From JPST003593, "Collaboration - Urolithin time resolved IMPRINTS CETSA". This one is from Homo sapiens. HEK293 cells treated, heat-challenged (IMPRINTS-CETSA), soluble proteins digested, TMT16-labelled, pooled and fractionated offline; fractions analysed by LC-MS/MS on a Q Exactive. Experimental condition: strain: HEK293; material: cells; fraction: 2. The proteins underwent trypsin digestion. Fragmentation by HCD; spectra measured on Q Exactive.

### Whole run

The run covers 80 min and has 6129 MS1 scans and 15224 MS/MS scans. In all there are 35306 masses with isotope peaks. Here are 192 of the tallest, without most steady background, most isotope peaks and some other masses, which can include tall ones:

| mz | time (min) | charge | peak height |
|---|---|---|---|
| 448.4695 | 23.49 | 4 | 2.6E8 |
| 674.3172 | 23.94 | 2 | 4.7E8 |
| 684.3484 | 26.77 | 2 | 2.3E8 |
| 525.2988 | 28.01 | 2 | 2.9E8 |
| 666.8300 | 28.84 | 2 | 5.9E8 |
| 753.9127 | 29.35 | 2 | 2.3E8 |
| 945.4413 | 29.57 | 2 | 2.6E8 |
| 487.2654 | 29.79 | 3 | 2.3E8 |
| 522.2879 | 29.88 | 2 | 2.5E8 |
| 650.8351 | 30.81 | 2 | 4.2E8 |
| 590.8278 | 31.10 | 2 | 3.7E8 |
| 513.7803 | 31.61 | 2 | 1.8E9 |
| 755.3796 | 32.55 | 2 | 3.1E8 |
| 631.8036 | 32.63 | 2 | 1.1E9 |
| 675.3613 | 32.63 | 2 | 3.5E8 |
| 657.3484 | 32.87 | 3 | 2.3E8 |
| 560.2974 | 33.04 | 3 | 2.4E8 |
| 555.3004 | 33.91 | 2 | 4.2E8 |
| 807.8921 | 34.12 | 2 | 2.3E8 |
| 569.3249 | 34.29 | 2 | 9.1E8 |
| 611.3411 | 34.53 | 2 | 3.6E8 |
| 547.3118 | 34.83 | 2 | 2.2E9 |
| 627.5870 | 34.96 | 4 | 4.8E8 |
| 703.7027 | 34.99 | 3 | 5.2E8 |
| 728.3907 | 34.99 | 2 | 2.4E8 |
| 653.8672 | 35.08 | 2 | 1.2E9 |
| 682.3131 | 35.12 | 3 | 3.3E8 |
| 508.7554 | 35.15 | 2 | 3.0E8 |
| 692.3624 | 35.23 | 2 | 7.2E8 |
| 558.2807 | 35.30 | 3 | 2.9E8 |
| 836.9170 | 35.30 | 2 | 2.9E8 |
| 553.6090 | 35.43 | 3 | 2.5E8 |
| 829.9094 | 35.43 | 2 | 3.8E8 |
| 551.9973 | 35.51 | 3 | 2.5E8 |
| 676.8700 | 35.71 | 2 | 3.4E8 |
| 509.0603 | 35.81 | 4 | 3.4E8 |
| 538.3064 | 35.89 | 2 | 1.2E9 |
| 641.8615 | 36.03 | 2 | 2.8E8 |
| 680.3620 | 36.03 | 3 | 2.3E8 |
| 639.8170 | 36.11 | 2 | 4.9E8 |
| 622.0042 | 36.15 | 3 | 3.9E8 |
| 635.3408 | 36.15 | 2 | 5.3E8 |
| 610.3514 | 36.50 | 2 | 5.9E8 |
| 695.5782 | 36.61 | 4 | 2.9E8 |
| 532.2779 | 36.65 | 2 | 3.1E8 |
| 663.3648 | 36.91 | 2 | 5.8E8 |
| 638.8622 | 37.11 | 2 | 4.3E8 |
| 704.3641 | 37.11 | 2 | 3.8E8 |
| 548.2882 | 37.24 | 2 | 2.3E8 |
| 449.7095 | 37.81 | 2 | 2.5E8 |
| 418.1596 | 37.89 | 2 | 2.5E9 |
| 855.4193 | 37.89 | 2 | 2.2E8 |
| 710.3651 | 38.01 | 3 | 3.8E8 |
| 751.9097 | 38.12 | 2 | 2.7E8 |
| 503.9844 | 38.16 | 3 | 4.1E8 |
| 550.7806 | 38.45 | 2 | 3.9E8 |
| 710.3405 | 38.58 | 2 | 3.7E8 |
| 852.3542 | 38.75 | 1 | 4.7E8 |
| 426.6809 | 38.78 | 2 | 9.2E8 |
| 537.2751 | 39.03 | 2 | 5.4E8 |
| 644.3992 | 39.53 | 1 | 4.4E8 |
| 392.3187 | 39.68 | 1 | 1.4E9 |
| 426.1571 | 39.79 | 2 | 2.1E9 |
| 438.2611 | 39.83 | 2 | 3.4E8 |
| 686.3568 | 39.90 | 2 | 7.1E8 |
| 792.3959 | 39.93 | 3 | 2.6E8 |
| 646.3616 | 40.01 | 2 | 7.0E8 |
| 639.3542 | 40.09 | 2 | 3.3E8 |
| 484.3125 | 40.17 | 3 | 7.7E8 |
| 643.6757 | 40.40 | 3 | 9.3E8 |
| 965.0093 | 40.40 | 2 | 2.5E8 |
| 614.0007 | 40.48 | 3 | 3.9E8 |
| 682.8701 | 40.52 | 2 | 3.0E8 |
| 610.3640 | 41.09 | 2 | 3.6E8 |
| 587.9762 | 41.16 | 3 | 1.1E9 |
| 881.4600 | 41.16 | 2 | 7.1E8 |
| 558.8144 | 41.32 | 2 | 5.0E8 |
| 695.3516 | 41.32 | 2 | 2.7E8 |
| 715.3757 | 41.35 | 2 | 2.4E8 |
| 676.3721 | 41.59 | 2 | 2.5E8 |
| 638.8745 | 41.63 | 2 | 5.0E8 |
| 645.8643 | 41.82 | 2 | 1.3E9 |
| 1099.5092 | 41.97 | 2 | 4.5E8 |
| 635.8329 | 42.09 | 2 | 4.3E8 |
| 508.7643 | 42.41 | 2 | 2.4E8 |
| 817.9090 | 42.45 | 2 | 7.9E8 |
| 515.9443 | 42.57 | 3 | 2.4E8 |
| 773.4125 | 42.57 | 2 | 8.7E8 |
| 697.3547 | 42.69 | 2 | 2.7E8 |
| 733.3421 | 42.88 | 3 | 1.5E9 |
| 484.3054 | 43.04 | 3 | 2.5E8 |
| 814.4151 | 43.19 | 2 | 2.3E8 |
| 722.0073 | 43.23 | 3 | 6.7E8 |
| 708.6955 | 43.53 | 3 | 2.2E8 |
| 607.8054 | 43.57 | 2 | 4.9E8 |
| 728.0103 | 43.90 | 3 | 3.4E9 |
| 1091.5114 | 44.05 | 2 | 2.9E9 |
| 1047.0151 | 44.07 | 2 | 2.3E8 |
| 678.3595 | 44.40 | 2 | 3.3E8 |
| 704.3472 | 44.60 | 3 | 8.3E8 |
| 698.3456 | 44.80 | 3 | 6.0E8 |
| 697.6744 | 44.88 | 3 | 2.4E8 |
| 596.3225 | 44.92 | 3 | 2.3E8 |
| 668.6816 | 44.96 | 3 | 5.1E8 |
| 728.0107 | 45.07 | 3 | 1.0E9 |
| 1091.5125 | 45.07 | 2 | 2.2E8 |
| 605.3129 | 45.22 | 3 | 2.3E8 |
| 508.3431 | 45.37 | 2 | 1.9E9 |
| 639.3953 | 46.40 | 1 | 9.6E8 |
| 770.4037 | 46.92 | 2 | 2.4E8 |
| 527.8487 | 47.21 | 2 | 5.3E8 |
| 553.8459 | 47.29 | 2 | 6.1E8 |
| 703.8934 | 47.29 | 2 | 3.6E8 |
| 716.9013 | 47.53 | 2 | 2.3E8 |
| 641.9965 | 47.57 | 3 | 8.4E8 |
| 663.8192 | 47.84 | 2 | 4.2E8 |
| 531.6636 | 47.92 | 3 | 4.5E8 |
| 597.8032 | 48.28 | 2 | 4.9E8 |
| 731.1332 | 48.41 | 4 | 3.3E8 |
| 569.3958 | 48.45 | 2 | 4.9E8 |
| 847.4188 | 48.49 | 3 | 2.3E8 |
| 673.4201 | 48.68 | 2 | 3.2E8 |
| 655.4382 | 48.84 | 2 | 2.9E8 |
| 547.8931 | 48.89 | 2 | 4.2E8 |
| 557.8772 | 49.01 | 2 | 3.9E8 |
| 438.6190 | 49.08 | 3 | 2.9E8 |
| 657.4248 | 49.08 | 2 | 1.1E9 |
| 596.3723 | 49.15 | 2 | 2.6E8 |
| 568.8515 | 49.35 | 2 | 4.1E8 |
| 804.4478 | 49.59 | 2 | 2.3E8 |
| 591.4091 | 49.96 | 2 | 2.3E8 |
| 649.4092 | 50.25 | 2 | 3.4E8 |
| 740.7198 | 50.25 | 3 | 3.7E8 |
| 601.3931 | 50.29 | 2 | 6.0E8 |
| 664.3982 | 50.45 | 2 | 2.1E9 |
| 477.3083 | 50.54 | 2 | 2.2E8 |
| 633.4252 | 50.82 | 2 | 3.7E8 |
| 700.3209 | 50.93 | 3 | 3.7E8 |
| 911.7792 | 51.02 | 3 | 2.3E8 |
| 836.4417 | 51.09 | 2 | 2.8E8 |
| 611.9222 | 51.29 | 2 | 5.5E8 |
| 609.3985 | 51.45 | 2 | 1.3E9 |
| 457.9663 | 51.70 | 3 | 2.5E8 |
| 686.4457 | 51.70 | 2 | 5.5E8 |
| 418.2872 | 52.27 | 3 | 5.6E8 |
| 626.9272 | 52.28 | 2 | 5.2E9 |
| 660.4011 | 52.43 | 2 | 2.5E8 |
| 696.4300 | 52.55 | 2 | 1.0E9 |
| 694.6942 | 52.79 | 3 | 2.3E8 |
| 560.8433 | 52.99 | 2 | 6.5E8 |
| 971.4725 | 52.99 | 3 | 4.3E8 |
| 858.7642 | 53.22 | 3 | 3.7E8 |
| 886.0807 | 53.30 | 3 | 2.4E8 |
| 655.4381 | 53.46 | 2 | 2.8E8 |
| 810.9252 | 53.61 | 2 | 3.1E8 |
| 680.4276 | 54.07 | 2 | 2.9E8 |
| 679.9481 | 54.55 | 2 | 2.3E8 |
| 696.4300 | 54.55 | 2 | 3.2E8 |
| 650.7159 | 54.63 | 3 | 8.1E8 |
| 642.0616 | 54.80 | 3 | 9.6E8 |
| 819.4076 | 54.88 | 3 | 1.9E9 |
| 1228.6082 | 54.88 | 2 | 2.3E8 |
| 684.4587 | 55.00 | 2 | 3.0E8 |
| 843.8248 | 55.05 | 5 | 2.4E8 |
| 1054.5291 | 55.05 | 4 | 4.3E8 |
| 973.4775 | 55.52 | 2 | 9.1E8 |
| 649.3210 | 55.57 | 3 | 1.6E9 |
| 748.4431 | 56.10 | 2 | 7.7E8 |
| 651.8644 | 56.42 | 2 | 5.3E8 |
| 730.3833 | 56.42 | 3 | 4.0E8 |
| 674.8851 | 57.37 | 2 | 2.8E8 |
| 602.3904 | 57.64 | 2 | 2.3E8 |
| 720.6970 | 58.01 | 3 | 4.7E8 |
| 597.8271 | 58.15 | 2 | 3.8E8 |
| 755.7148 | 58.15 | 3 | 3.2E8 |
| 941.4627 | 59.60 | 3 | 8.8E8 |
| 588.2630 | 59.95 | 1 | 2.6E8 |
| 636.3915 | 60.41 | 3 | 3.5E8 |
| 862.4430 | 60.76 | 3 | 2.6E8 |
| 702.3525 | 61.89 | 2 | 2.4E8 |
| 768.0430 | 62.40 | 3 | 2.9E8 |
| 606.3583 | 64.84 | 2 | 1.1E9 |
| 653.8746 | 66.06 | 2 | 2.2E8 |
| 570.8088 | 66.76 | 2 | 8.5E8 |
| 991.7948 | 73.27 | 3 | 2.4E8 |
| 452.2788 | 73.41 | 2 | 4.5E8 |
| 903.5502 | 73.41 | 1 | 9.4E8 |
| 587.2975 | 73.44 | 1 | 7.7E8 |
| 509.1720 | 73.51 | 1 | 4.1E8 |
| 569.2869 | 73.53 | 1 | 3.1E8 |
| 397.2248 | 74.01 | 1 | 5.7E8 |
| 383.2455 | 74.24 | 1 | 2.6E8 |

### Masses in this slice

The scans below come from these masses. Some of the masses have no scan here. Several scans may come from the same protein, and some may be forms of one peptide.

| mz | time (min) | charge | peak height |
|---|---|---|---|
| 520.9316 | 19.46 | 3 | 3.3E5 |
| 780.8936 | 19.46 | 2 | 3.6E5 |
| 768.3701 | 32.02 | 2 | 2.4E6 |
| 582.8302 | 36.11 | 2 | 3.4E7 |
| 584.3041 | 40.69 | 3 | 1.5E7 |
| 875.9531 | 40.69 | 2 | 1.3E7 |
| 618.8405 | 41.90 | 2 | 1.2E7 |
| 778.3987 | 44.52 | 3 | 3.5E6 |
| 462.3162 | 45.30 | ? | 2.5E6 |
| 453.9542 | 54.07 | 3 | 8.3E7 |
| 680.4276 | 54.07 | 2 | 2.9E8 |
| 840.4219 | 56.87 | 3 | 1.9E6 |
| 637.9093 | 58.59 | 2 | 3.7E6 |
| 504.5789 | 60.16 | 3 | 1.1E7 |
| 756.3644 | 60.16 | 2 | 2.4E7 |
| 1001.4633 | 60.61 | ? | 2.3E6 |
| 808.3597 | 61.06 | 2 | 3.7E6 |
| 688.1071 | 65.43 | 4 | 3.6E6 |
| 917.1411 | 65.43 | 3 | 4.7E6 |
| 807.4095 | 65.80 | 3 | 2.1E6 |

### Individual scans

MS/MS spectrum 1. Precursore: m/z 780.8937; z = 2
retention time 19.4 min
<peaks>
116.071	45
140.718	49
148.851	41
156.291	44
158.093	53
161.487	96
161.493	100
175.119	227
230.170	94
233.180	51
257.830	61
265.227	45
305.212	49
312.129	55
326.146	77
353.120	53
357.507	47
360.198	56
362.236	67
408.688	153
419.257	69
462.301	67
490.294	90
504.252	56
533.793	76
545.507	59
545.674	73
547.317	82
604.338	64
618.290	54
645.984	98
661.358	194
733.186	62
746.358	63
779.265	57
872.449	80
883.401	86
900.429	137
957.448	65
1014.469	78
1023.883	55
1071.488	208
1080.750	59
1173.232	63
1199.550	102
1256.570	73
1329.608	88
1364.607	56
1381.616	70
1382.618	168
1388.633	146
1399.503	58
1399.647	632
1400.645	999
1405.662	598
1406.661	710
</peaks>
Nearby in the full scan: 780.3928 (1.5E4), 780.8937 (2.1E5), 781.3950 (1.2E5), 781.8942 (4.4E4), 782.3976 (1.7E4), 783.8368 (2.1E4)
Ion assignments:
y1: 175.119
y3: 360.198
y5: 504.252
y7: 618.290
y9: 746.358
y11: 900.429
y12: 957.448
y13: 1014.469
y14: 1071.488
y16: 1199.550
b1: 362.236
b2: 419.257
b3: 490.294
b4: 547.317
b5: 604.338
b6: 661.358
b9: 872.449
y1-17: 158.093
y11-17: 883.401
a3: 462.301
whole tag: 305.212
Sequences that fit:
* [+304.2071]-GGAGGGPGGAGGGSGQR - very strong, 99%

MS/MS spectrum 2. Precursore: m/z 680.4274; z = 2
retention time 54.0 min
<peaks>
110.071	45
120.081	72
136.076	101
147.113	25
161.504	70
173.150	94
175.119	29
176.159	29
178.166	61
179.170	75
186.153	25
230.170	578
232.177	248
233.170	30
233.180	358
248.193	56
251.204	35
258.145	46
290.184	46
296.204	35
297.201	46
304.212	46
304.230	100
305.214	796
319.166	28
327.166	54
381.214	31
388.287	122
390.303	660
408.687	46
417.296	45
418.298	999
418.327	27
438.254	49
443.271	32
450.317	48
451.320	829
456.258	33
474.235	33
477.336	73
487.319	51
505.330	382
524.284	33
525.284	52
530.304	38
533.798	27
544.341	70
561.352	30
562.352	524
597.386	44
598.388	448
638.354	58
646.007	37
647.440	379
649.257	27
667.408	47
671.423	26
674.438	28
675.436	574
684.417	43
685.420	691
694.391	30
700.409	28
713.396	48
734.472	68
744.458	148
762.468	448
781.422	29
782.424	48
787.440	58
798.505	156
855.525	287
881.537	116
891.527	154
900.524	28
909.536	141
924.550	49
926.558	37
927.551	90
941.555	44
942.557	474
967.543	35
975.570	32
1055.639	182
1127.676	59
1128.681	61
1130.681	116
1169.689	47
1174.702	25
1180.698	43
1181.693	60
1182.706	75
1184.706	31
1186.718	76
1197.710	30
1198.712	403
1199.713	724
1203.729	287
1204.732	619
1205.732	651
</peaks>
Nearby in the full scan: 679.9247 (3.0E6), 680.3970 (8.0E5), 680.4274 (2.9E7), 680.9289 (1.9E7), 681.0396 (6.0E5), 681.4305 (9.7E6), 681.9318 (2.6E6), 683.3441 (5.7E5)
Ion assignments:
y1: 451.320
y2: 598.388
y3: 685.420
y4: 798.505
y5: 855.525
y6: 942.557
b1: 418.298
b2: 505.330
b3: 562.352
b4: 675.436
b5: 762.468
b6: 909.536
y3-18: 667.408
y6-18: 924.550
b2-18: 487.319
b3-18: 544.341
b5-18: 744.458
b6-18: 891.527
a1: 390.303
a2: 477.336
a4: 647.440
a5: 734.472
a6: 881.537
p-18^2: 671.423
int. SGL: 258.145
F immonium: 120.081
whole tag: 305.214
Sequences that fit:
* [+304.2071]-LSGLSFK[+304.2071] - very strong, 99%

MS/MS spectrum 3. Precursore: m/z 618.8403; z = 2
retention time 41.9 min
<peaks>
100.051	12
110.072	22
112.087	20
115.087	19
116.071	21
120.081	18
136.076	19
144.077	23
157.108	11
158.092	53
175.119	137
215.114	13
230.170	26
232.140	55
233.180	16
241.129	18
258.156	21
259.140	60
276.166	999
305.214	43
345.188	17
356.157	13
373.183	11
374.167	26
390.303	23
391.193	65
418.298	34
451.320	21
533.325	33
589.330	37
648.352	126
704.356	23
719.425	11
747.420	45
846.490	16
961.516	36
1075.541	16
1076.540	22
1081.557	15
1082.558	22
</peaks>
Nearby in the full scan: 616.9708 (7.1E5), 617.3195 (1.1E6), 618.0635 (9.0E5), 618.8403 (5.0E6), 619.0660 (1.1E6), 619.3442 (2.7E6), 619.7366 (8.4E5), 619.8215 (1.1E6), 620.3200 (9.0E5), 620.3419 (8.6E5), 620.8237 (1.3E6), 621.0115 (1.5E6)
Ion assignments:
y1: 175.119
y5: 589.330
y6: 704.356
b1: 418.298
b2: 533.325
b3: 648.352
b4: 747.420
y1-18: 157.108
y1-17: 158.092
a1: 390.303
a4: 719.425
R-17 immonium: 112.087
whole tag: 305.214
Sequences that fit:
* [+304.2071]-IDDVIDSR - strong, 95%

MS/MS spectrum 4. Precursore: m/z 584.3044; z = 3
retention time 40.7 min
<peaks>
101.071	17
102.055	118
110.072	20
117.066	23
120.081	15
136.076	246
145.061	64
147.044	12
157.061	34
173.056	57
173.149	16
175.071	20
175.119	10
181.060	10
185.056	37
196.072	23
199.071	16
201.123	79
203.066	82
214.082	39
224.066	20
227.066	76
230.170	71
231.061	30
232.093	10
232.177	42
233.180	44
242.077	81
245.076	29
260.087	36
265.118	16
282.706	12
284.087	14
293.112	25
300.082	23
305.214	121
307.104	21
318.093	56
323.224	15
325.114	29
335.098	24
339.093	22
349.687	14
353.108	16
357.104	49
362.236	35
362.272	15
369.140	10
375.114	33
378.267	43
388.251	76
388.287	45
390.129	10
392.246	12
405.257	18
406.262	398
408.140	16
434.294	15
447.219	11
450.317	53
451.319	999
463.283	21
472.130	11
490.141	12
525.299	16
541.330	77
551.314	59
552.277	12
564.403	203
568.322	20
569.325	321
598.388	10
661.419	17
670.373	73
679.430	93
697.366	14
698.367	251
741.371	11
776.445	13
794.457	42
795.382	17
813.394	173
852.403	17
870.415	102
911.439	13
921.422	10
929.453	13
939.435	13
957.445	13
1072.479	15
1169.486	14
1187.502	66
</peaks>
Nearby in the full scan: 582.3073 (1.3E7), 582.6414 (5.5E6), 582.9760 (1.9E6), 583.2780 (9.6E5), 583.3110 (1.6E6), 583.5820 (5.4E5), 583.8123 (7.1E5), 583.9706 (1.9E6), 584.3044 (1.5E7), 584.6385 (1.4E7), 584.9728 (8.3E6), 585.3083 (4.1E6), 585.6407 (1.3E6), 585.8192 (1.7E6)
Ion assignments:
y1: 451.319
y2: 564.403
y2^2: 282.706
y3: 679.430
y4: 794.457
b1: 406.262
b2: 569.325
b3: 698.367
b4: 813.394
b5: 870.415
b6: 957.445
b7: 1072.479
b8: 1187.502
y1-17: 434.294
y3-18: 661.419
y4-18: 776.445
b2-18: 551.314
b4-18: 795.382
b5-18: 852.403
b6-18: 939.435
b8-18: 1169.486
a1: 378.267
a2: 541.330
a3: 670.373
a6: 929.453
int. GS-28: 117.066
int. GS: 145.061
int. DG: 173.056
int. SD-28: 175.071
int. SD-18: 185.056
int. SD: 203.066
int. ED-18: 227.066
int. DD: 231.061
int. DGS-18: 242.077
int. ED: 245.076
int. DGS: 260.087
int. YE-28: 265.118
int. YE: 293.112
int. SDD-18: 300.082
int. SDD: 318.093
int. DGSD: 375.114
int. YED-18: 390.129
int. YED: 408.140
E immonium: 102.055
Y immonium: 136.076
whole tag: 305.214
Sequences that fit:
* [+304.2071]-TYEDGSDDLK[+304.2071] - very strong, 99%

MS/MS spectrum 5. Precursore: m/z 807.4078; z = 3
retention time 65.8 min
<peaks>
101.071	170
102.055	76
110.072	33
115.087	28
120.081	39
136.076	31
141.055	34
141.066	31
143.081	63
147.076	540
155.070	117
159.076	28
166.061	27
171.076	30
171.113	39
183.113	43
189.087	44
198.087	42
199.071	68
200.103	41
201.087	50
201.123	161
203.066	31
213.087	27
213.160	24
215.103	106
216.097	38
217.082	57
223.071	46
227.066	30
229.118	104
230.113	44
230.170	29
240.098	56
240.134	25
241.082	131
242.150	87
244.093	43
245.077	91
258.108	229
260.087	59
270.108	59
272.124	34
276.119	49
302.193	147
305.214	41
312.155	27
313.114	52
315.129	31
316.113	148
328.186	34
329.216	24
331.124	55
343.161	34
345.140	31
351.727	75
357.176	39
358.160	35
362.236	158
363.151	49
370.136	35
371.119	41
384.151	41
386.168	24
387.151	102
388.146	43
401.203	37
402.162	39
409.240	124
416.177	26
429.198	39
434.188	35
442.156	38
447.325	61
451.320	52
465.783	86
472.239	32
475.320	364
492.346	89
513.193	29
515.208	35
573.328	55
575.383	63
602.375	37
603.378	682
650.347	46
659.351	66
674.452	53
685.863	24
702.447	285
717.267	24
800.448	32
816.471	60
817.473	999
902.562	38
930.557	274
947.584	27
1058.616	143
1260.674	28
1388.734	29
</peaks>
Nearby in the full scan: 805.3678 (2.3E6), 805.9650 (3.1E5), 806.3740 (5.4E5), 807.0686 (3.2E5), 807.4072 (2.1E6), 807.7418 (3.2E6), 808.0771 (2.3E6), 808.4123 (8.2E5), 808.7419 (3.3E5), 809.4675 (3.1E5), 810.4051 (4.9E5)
Ion assignments:
y1: 147.076
y2: 276.119
y3: 363.151
y4: 434.188
b1: 362.236
b2: 475.320
b3: 603.378
b4: 702.447
b5: 817.473
b6: 930.557
b7: 1058.616
b9: 1260.674
b11: 1388.734
y2-18: 258.108
y3-18: 345.140
y4-18: 416.177
b5-17: 800.448
a2: 447.325
a3: 575.383
a4: 674.452
a6: 902.562
int. AA-28: 115.087
int. AS-18: 141.066
int. AA: 143.081
int. AS: 159.076
int. VA: 171.113
int. SE-28: 189.087
int. QS-18: 198.087
int. SE-18: 199.071
int. GAA: 200.103
int. AE: 201.087
int. DL-28: 201.123
int. SD: 203.066
int. IV: 213.160
int. VD: 215.103
int. QS: 216.097
int. SE: 217.082
int. ED-18: 227.066
int. DL: 229.118
int. LQ: 242.150
int. DGA: 244.093
int. ED: 245.077
int. SDG: 260.087
int. AAE: 272.124
int. QSD-18: 313.114
int. DGAA: 315.129
int. AED: 316.113
int. VDL: 328.186
int. QSD: 331.124
int. QVD: 343.161
int. DLQ: 357.176
int. EDI: 358.160
int. AAED: 387.151
int. QSDG: 388.146
int. AEDI: 429.198
Q immonium: 101.071
E immonium: 102.055
whole tag: 305.214
Sequences that fit:
* [+304.2071]-GLQVDLQSDGAAAEDIVASEQ - very strong, 99%

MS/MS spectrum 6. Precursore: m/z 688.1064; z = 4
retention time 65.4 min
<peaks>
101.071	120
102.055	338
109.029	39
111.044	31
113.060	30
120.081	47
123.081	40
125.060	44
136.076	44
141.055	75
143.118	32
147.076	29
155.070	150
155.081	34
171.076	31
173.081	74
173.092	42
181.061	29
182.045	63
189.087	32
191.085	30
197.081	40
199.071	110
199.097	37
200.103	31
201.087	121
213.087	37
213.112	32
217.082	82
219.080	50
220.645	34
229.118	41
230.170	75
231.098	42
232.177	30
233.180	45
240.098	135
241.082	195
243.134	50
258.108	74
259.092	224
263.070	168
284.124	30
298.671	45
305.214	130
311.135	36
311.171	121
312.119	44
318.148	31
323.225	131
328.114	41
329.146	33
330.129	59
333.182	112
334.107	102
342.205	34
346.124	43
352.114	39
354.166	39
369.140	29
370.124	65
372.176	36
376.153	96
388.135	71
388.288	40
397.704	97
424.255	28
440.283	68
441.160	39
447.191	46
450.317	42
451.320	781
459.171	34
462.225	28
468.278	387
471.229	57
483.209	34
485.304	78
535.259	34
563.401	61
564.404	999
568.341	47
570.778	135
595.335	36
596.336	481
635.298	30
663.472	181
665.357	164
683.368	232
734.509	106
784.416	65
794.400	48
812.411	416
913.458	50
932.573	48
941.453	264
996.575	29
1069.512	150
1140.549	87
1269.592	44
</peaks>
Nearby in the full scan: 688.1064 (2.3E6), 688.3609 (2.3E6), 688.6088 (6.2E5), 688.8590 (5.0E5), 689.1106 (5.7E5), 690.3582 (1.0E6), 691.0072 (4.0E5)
Ion assignments:
y1: 451.320
y2: 564.404
y3: 663.472
y4: 734.509
y6: 996.575
b1: 468.278
b2: 596.336
b3: 683.368
b4: 812.411
b5: 941.453
b6: 1069.512
b7: 1140.549
b8: 1269.592
y6-64: 932.573
b3-18: 665.357
b4-18: 794.400
a1: 440.283
a2: 568.341
a4: 784.416
a5: 913.458
int. AE-28: 173.092
int. SE-28: 189.087
int. M[+15.9949]A-28: 191.085
int. SE-18: 199.071
int. QA: 200.103
int. AE: 201.087
int. SE: 217.082
int. M[+15.9949]A: 219.080
int. LD: 229.118
int. EE-28: 231.098
int. EQ-18: 240.098
int. EE-18: 241.082
int. EL: 243.134
int. EQ: 258.108
int. EE: 259.092
int. DM[+15.9949]: 263.070
int. EQA-18: 311.135
int. AEE-18: 312.119
int. M[+15.9949]AV: 318.148
int. SEE-18: 328.114
int. EQA: 329.146
int. AEE: 330.129
int. DM[+15.9949]A: 334.107
int. LLD: 342.205
int. SEE: 346.124
int. EEL-18: 354.166
int. EEE-18: 370.124
int. EEL: 372.176
int. LDM[+15.9949]: 376.153
int. EEE: 388.135
int. LDM[+15.9949]A: 447.191
int. AEEE: 459.171
Q immonium: 101.071
E immonium: 102.055
Y immonium: 136.076
whole tag: 305.214
Sequences that fit:
* [+304.2071]-YQSEEQAEEELLDM[+15.9949]AVLK[+304.2071] - very strong, 99%

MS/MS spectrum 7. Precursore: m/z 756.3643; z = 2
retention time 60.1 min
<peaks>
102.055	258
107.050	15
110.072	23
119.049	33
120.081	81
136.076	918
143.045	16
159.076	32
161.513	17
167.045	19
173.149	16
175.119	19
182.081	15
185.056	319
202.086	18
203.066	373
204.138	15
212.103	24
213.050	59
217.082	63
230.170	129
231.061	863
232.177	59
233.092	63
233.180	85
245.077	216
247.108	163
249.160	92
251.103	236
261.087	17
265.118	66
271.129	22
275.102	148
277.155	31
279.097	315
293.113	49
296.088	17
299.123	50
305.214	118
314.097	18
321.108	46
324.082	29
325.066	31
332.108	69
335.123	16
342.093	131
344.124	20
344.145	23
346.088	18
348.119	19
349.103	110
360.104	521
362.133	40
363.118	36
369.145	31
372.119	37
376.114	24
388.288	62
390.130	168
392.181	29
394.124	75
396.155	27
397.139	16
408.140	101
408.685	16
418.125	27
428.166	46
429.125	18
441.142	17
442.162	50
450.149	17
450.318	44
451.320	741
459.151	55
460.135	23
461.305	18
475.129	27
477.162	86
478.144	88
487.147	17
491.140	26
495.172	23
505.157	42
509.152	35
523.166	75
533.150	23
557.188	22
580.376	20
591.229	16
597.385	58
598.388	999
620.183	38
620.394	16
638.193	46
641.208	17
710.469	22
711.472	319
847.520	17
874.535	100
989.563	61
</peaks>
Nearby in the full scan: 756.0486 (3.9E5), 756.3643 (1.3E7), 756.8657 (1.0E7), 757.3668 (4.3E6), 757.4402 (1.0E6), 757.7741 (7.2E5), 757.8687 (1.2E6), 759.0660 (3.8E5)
Ion assignments:
y1: 451.320
y2: 598.388
y3: 711.472
y4: 874.535
y5: 989.563
b2: 231.061
b3: 360.104
b4: 523.166
b5: 638.193
y2-18: 580.376
b2-18: 213.050
b3-18: 342.093
b4-18: 505.157
b5-18: 620.183
a2: 203.066
a3: 332.108
a4: 495.172
int. DE-28: 217.082
int. DE: 245.077
int. YL-28: 249.160
int. YD-28: 251.103
int. EY-28: 265.118
int. EY-18: 275.102
int. YL: 277.155
int. YD: 279.097
int. EY: 293.113
int. DEY-18: 390.130
int. DYL: 392.181
int. DEY: 408.140
int. YDY: 442.162
E immonium: 102.055
F immonium: 120.081
Y immonium: 136.076
whole tag: 305.214
Sequences that fit:
* DDEYDYLFK[+304.2071] - very strong, 99%

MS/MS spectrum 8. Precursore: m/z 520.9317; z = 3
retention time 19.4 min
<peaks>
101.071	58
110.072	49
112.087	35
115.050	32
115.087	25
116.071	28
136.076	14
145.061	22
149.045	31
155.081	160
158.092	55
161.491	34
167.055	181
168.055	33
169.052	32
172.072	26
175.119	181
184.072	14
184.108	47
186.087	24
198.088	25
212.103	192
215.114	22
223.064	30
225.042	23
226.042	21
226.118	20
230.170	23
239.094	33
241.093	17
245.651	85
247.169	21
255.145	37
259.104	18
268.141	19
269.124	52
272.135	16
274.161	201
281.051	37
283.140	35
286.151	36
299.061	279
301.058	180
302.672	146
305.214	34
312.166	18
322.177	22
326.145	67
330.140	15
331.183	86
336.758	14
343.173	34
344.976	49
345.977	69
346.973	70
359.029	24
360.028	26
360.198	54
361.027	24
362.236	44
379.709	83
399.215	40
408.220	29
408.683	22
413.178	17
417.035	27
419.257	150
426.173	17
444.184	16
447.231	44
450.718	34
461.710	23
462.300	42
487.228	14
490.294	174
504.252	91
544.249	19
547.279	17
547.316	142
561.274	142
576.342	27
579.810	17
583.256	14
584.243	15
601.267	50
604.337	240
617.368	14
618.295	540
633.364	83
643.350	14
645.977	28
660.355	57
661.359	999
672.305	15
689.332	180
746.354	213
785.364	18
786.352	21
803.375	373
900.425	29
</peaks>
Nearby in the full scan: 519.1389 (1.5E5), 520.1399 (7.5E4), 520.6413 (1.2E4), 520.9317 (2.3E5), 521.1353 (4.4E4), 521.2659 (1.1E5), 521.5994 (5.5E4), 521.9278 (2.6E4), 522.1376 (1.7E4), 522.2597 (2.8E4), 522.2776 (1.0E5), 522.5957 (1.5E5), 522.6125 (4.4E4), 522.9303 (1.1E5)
The same neutral mass as scan 1, at another charge and at about the same time. The peaks in common include scan 1's b5, b6, y1, y3, y5, y7, y9 and y11.
Ion assignments:
y1: 175.119
y3: 360.198
y4: 447.231
y5: 504.252
y6: 561.274
y7: 618.295
y8: 689.332
y9: 746.354
y10: 803.375
y11: 900.425
y11^2: 450.718
b1: 362.236
b2: 419.257
b3: 490.294
b4: 547.316
b5: 604.337
b6: 661.359
y1-17: 158.092
y2-17: 286.151
y3-17: 343.173
y4-18^2: 215.114
y5-17: 487.228
y6-17: 544.249
y6-18^2: 272.135
y7-17: 601.267
y8-17: 672.305
y10-18: 785.364
y10-17: 786.352
b6-18: 643.350
a3: 462.300
a5: 576.342
a6: 633.364
int. GG: 115.050
int. GS: 145.061
int. GP: 155.081
int. GGG: 172.072
int. GQ: 186.087
int. GGP: 212.103
int. GGGS: 259.104
int. GGGP: 269.124
int. PGGA: 283.140
int. GSGQ: 330.140
Q immonium: 101.071
R-17 immonium: 112.087
whole tag: 305.214
Sequences that fit:
* [+304.2071]-GGAGGGPGGAGGGSGQR - very strong, 99%

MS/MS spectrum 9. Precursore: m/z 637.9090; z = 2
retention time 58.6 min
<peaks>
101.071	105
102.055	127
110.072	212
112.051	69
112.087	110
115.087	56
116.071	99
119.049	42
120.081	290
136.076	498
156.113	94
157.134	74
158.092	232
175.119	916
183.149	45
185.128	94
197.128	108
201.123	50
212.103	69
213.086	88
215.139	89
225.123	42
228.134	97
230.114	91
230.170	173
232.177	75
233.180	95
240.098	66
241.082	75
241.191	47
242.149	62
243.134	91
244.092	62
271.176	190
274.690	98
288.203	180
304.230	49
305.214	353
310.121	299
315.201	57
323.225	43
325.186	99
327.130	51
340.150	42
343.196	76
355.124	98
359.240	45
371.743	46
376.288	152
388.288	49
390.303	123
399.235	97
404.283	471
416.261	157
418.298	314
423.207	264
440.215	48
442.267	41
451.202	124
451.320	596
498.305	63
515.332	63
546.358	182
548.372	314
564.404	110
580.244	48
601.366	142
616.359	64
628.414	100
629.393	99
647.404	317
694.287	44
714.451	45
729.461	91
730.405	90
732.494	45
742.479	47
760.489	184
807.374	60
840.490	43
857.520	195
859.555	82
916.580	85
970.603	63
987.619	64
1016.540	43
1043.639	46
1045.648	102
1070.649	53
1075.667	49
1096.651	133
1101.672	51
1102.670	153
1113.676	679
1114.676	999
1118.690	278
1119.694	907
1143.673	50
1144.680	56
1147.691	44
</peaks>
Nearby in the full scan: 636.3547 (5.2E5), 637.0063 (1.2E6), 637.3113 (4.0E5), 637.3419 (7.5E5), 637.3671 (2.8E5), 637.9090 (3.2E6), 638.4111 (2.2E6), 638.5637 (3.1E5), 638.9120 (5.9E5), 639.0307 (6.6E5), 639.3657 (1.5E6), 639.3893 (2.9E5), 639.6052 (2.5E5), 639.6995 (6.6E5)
Ion assignments:
y1: 175.119
y2: 288.203
y3: 359.240
y4: 416.261
y5: 515.332
y6: 628.414
y7: 729.461
y8: 857.520
b1: 418.298
b2: 546.358
b3: 647.404
b4: 760.489
b5: 859.555
b6: 916.580
b7: 987.619
y1-17: 158.092
y2-17: 271.176
y4-17: 399.235
y5-17: 498.305
y8-17: 840.490
b4-18: 742.479
a1: 390.303
a4: 732.494
p-17^2: 629.393
int. VGA: 228.134
int. GAL: 242.149
int. QTL-18: 325.186
int. QTL: 343.196
int. QTLV: 442.267
Q immonium: 101.071
R-17 immonium: 112.087
whole tag: 305.214
Sequences that fit:
* [+304.2071]-LQTLVGALR - very strong, 99%

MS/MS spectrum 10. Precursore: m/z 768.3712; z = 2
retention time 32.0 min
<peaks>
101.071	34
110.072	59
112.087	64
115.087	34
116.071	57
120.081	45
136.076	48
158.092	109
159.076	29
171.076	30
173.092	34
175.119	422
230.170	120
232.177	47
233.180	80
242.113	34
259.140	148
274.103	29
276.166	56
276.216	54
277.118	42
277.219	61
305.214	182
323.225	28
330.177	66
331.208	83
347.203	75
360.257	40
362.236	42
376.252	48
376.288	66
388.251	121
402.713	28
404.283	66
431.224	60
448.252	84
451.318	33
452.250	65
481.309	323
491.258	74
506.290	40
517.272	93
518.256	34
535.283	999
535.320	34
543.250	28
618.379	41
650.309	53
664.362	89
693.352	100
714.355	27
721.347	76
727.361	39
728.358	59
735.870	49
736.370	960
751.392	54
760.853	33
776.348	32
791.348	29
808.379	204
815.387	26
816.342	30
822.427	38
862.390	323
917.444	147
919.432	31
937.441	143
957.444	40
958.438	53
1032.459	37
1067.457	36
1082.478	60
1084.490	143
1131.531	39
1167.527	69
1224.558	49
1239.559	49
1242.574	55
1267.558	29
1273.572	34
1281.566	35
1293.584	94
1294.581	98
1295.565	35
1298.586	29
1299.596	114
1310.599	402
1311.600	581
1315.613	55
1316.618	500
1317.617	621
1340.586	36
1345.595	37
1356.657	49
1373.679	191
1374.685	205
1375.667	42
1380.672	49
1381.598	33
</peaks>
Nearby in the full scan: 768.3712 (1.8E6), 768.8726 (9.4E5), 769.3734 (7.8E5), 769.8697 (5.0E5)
Ion assignments:
y1: 175.119
y2: 276.166
y3: 347.203
y4: 448.252
y5: 535.283
y6: 650.309
y7: 721.347
y8: 808.379
y10: 1084.490
b1: 452.250
b3: 728.358
b4: 815.387
y1-17: 158.092
y2-17: 259.140
y3-17: 330.177
y4-17: 431.224
y5-18: 517.272
y5-17: 518.256
y8-17: 791.348
y10-17: 1067.457
b2-64: 535.320
b3-64: 664.362
b4-64: 751.392
b5-64: 822.427
p-64^2: 736.370
int. SAD: 274.103
R-17 immonium: 112.087
F immonium: 120.081
whole tag: 305.214
Sequences that fit:
* [+304.2071]-M[+15.9949]FESADSTATR - very strong, 99%

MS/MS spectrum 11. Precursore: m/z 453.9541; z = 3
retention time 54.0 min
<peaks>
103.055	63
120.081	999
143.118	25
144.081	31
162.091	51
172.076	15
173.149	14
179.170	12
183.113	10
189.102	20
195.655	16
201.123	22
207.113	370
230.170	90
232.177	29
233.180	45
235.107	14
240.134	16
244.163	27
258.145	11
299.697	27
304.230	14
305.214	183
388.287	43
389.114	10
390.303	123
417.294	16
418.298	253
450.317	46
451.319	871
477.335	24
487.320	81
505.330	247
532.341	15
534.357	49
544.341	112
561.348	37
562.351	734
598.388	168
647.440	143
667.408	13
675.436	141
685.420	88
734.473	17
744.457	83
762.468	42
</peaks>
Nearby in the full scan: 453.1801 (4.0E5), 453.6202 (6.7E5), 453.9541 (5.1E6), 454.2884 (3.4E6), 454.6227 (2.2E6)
The same neutral mass as scan 2, in a different charge state and at about the same time. The peaks in common include scan 2's b1, b2, b3, b4, b5, y1, y2 and y3.
Ion assignments:
y1: 451.319
y2: 598.388
y2^2: 299.697
y3: 685.420
b1: 418.298
b2: 505.330
b3: 562.351
b4: 675.436
b5: 762.468
y3-18: 667.408
b2-18: 487.320
b3-18: 544.341
b5-18: 744.457
a1: 390.303
a2: 477.335
a3: 534.357
a4: 647.440
a5: 734.473
int. LS-18: 183.113
int. LS: 201.123
int. SF-28: 207.113
int. SF: 235.107
int. SGL-18: 240.134
int. SGL: 258.145
F immonium: 120.081
whole tag: 305.214
Sequences that fit:
* [+304.2071]-LSGLSFK[+304.2071] - very strong, 99%

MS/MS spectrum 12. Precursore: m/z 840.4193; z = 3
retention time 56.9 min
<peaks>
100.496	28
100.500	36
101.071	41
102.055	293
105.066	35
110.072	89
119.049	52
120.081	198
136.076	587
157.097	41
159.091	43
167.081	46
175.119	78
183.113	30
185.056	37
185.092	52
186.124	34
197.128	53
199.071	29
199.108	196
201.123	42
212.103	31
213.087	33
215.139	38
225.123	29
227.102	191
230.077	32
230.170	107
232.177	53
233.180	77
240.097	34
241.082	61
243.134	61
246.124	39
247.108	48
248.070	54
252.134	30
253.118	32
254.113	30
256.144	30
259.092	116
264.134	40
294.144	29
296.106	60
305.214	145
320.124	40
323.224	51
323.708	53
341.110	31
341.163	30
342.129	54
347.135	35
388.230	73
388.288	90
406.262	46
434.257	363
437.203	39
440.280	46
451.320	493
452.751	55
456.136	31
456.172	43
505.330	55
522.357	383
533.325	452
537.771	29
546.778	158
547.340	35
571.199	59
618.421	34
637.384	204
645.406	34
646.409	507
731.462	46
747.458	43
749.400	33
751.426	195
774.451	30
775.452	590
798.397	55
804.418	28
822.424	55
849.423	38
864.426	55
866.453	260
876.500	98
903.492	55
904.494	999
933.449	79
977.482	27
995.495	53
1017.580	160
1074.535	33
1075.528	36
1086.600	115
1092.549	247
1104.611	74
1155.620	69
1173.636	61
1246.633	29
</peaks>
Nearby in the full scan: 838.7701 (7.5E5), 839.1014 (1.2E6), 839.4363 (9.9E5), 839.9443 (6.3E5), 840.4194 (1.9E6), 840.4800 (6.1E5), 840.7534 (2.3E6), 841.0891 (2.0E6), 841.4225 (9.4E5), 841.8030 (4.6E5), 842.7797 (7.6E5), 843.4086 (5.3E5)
Ion assignments:
y1: 451.320
y2: 522.357
y3: 637.384
y4: 751.426
y5: 866.453
y6: 995.495
y7: 1092.549
y7^2: 546.778
b1: 434.257
b2: 533.325
b3: 646.409
b4: 775.452
b5: 904.494
b6: 1017.580
b7: 1104.611
y5-17: 849.423
y6-18: 977.482
y7-18: 1074.535
y7-17: 1075.528
y7-18^2: 537.771
b7-18: 1086.600
b8-18: 1246.633
a1: 406.262
a2: 505.330
a4: 747.458
a5: 876.500
int. IS-18: 183.113
int. PE-28: 199.108
int. IS: 201.123
int. LE-28: 215.139
int. LE-18: 225.123
int. PE: 227.102
int. N[+0.9840]N: 230.077
int. EE-18: 241.082
int. LE: 243.134
int. SC[+57.0215]: 248.070
int. EE: 259.092
int. PEN[+0.9840]: 342.129
int. PEN[+0.9840]N: 456.172
int. PEN[+0.9840]ND: 571.199
E immonium: 102.055
Y immonium: 136.076
whole tag: 305.214
Sequences that fit:
* [+304.2071]-EVLEEISC[+57.0215]YPEN[+0.9840]NDAK[+304.2071] - very strong, 98%

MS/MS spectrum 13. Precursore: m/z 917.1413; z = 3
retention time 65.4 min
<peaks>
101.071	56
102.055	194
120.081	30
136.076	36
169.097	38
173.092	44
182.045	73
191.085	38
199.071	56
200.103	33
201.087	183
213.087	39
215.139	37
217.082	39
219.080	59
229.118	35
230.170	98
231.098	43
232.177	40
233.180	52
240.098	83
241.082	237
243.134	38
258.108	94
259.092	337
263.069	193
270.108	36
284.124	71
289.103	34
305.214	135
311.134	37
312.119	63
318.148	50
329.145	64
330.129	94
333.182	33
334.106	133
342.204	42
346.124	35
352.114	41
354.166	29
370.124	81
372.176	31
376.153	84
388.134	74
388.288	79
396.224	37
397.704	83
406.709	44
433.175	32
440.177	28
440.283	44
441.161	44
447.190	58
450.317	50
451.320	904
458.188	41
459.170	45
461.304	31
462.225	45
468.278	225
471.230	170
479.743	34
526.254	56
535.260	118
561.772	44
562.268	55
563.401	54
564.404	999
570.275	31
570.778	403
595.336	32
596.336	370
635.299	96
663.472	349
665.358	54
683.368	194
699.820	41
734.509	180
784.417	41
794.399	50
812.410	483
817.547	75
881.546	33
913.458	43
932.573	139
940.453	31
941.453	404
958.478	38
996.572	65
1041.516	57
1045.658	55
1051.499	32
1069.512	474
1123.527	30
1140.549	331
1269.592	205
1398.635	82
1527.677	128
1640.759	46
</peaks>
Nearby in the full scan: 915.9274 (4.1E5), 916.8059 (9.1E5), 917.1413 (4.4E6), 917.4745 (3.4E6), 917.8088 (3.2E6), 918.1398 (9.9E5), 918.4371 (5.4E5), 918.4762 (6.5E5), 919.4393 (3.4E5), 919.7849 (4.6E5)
The same neutral mass as scan 6, in a different charge state and at about the same time. Recurring here: scan 6's b6, b7, b8, y1, y2, y3, y4 and y6.
Ion assignments:
y1: 451.320
y2: 564.404
y3: 663.472
y4: 734.509
y5: 881.546
y6: 996.572
b1: 468.278
b2: 596.336
b3: 683.368
b4: 812.410
b5: 941.453
b6: 1069.512
b7: 1140.549
b8: 1269.592
b9: 1398.635
b10: 1527.677
b11: 1640.759
y5-64: 817.547
y6-64: 932.573
y7-64: 1045.658
b3-18: 665.358
b4-18: 794.399
b6-18: 1051.499
b7-17: 1123.527
a1: 440.283
a4: 784.417
a5: 913.458
a6: 1041.516
int. AE-28: 173.092
int. M[+15.9949]A-28: 191.085
int. SE-18: 199.071
int. QA: 200.103
int. AE: 201.087
int. EL-28: 215.139
int. SE: 217.082
int. M[+15.9949]A: 219.080
int. LD: 229.118
int. EE-28: 231.098
int. EQ-18: 240.098
int. EE-18: 241.082
int. EL: 243.134
int. EQ: 258.108
int. EE: 259.092
int. DM[+15.9949]: 263.069
int. EQA-18: 311.134
int. AEE-18: 312.119
int. M[+15.9949]AV: 318.148
int. EQA: 329.145
int. AEE: 330.129
int. DM[+15.9949]A: 334.106
int. LLD: 342.204
int. SEE: 346.124
int. EEL-18: 354.166
int. EEE-18: 370.124
int. EEL: 372.176
int. LDM[+15.9949]: 376.153
int. EEE: 388.134
int. DM[+15.9949]AV: 433.175
int. LDM[+15.9949]A: 447.190
int. EEQA: 458.188
int. AEEE: 459.170
Q immonium: 101.071
E immonium: 102.055
Y immonium: 136.076
whole tag: 305.214
Sequences that fit:
* [+304.2071]-YQSEEQAEEELLDM[+15.9949]AVLK[+304.2071] - very strong, 99%

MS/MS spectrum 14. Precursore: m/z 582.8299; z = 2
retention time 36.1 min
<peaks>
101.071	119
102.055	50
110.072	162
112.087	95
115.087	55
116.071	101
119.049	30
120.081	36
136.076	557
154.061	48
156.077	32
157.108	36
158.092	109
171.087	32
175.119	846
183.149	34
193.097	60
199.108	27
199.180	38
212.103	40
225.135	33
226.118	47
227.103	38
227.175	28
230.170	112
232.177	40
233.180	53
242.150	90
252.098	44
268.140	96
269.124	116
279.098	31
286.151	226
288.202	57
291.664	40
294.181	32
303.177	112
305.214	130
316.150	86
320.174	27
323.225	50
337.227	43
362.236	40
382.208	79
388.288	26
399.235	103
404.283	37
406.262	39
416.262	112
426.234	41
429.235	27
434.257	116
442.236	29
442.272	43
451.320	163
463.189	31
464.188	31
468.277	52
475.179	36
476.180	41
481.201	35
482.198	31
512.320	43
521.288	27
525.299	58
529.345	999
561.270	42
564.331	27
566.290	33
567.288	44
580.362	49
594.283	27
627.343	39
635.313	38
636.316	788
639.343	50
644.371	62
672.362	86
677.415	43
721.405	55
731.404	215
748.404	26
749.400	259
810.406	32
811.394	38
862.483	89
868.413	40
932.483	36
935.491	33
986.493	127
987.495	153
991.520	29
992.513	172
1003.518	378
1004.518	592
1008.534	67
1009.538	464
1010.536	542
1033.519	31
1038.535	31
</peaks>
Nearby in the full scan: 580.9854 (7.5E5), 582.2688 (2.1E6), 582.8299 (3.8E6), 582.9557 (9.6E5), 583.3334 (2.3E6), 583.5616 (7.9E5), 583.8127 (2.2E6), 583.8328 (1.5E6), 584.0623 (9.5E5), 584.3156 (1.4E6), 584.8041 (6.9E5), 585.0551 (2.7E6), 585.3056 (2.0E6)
Ion assignments:
y1: 175.119
y2: 303.177
y3: 416.262
y4: 529.345
y5: 644.371
y6: 731.404
b1: 434.257
b2: 521.288
b3: 636.316
b4: 749.400
b5: 862.483
y1-18: 157.108
y1-17: 158.092
y2-17: 286.151
y3-17: 399.235
y4-17: 512.320
y5-17: 627.343
a1: 406.262
a4: 721.405
int. SDI: 316.150
int. SDIL: 429.235
Q immonium: 101.071
E immonium: 102.055
R-17 immonium: 112.087
whole tag: 305.214
Sequences that fit:
* [+304.2071]-ESDILQR - very strong, 99%

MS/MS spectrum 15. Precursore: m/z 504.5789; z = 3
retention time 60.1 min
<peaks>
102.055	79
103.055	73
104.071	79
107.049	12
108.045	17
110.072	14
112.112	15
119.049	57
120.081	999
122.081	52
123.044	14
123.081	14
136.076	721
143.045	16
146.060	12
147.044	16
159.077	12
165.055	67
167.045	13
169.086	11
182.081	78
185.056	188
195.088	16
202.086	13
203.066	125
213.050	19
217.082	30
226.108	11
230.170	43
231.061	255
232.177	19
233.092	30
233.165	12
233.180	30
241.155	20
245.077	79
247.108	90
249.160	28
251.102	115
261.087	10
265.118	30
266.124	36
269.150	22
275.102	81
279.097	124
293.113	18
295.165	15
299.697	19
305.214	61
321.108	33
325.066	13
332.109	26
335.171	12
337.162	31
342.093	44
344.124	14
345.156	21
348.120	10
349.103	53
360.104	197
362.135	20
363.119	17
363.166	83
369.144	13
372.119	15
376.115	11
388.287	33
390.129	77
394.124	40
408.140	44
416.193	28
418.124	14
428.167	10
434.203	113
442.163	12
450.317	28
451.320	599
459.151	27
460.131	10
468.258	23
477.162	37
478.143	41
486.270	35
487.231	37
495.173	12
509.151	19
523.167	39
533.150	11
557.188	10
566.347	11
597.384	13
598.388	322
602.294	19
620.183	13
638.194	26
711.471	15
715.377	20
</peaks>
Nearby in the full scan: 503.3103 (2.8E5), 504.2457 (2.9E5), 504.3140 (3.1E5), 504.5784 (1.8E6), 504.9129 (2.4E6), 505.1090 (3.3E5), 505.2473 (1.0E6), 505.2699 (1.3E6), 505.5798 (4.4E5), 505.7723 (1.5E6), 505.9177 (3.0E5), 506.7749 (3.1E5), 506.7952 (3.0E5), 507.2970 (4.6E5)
Same neutral mass as scan 7, in a different charge state and at about the same time. The peaks in common include that scan's b2, b3, b4, b5, y1, y2 and y3.
Ion assignments:
y1: 451.320
y2: 598.388
y2^2: 299.697
y3: 711.471
b2: 231.061
b3: 360.104
b4: 523.167
b5: 638.194
b2-18: 213.050
b3-18: 342.093
b5-18: 620.183
a2: 203.066
a3: 332.109
a4: 495.173
int. DE-28: 217.082
int. DE: 245.077
int. YD-28: 251.102
int. EY-28: 265.118
int. EY-18: 275.102
int. YD: 279.097
int. EY: 293.113
int. DEY-18: 390.129
int. DEY: 408.140
int. YDY: 442.163
E immonium: 102.055
F immonium: 120.081
Y immonium: 136.076
whole tag: 305.214
Sequences that fit:
* DDEYDYLFK[+304.2071] - very strong, 99%

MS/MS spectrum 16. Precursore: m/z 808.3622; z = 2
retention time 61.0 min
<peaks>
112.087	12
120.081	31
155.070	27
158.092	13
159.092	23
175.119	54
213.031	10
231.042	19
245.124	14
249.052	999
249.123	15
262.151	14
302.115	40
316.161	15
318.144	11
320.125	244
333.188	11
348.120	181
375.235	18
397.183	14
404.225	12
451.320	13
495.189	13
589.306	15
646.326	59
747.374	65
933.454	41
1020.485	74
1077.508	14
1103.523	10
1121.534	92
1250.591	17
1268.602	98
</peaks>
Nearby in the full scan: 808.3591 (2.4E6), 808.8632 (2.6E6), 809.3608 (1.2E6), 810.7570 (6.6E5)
Ion assignments: -
Sequences that fit: none found

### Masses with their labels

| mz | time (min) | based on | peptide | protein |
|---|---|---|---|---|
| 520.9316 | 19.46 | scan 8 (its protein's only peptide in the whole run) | [+304.2071]-GGAGGGPGGAGGGSGQR | PACS1 (rests on one peptide) |
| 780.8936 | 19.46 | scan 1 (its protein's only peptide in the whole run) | [+304.2071]-GGAGGGPGGAGGGSGQR | PACS1 (rests on one peptide) |
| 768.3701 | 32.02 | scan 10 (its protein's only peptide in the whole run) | [+304.2071]-M[+15.9949]FESADSTATR | CCDC32 (rests on one peptide) |
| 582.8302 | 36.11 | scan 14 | [+304.2071]-ESDILQR | CASK |
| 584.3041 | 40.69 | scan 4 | [+304.2071]-TYEDGSDDLK[+304.2071] | DBN1 |
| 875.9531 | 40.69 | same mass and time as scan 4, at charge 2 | [+304.2071]-TYEDGSDDLK[+304.2071] | DBN1 |
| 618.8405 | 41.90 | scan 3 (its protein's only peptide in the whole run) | [+304.2071]-IDDVIDSR | GALNT11 (rests on one peptide) |
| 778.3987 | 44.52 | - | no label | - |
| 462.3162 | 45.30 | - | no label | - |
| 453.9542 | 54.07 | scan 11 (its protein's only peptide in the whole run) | [+304.2071]-LSGLSFK[+304.2071] | MARCKSL1 (rests on one peptide) |
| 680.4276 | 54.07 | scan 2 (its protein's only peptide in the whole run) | [+304.2071]-LSGLSFK[+304.2071] | MARCKSL1 (rests on one peptide) |
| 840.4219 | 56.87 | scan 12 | [+304.2071]-EVLEEISC[+57.0215]YPEN[+0.9840]NDAK[+304.2071] | CASK |
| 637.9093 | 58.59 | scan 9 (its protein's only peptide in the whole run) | [+304.2071]-LQTLVGALR | CDR2L (rests on one peptide) |
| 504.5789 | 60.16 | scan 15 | DDEYDYLFK[+304.2071] | RAB11B (or a close relative) |
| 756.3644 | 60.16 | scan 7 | DDEYDYLFK[+304.2071] | RAB11B (or a close relative) |
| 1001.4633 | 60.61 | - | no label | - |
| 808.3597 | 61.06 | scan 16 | no label | - |
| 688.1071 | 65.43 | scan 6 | [+304.2071]-YQSEEQAEEELLDM[+15.9949]AVLK[+304.2071] | MCM4 |
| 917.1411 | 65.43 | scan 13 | [+304.2071]-YQSEEQAEEELLDM[+15.9949]AVLK[+304.2071] | MCM4 |
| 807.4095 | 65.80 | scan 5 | [+304.2071]-GLQVDLQSDGAAAEDIVASEQ | MCM4 |

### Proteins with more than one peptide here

- Scans 5, 6 and 13: 2 peptides of DNA replication licensing factor MCM4 (MCM4, P33991). These scans cover residues 124-144 and 671-688 of its 863 residues.
- Scans 12 and 14: 2 peptides of Peripheral plasma membrane protein CASK (CASK, O14936). These scans cover residues 411-426 and 878-884 of its 926 residues.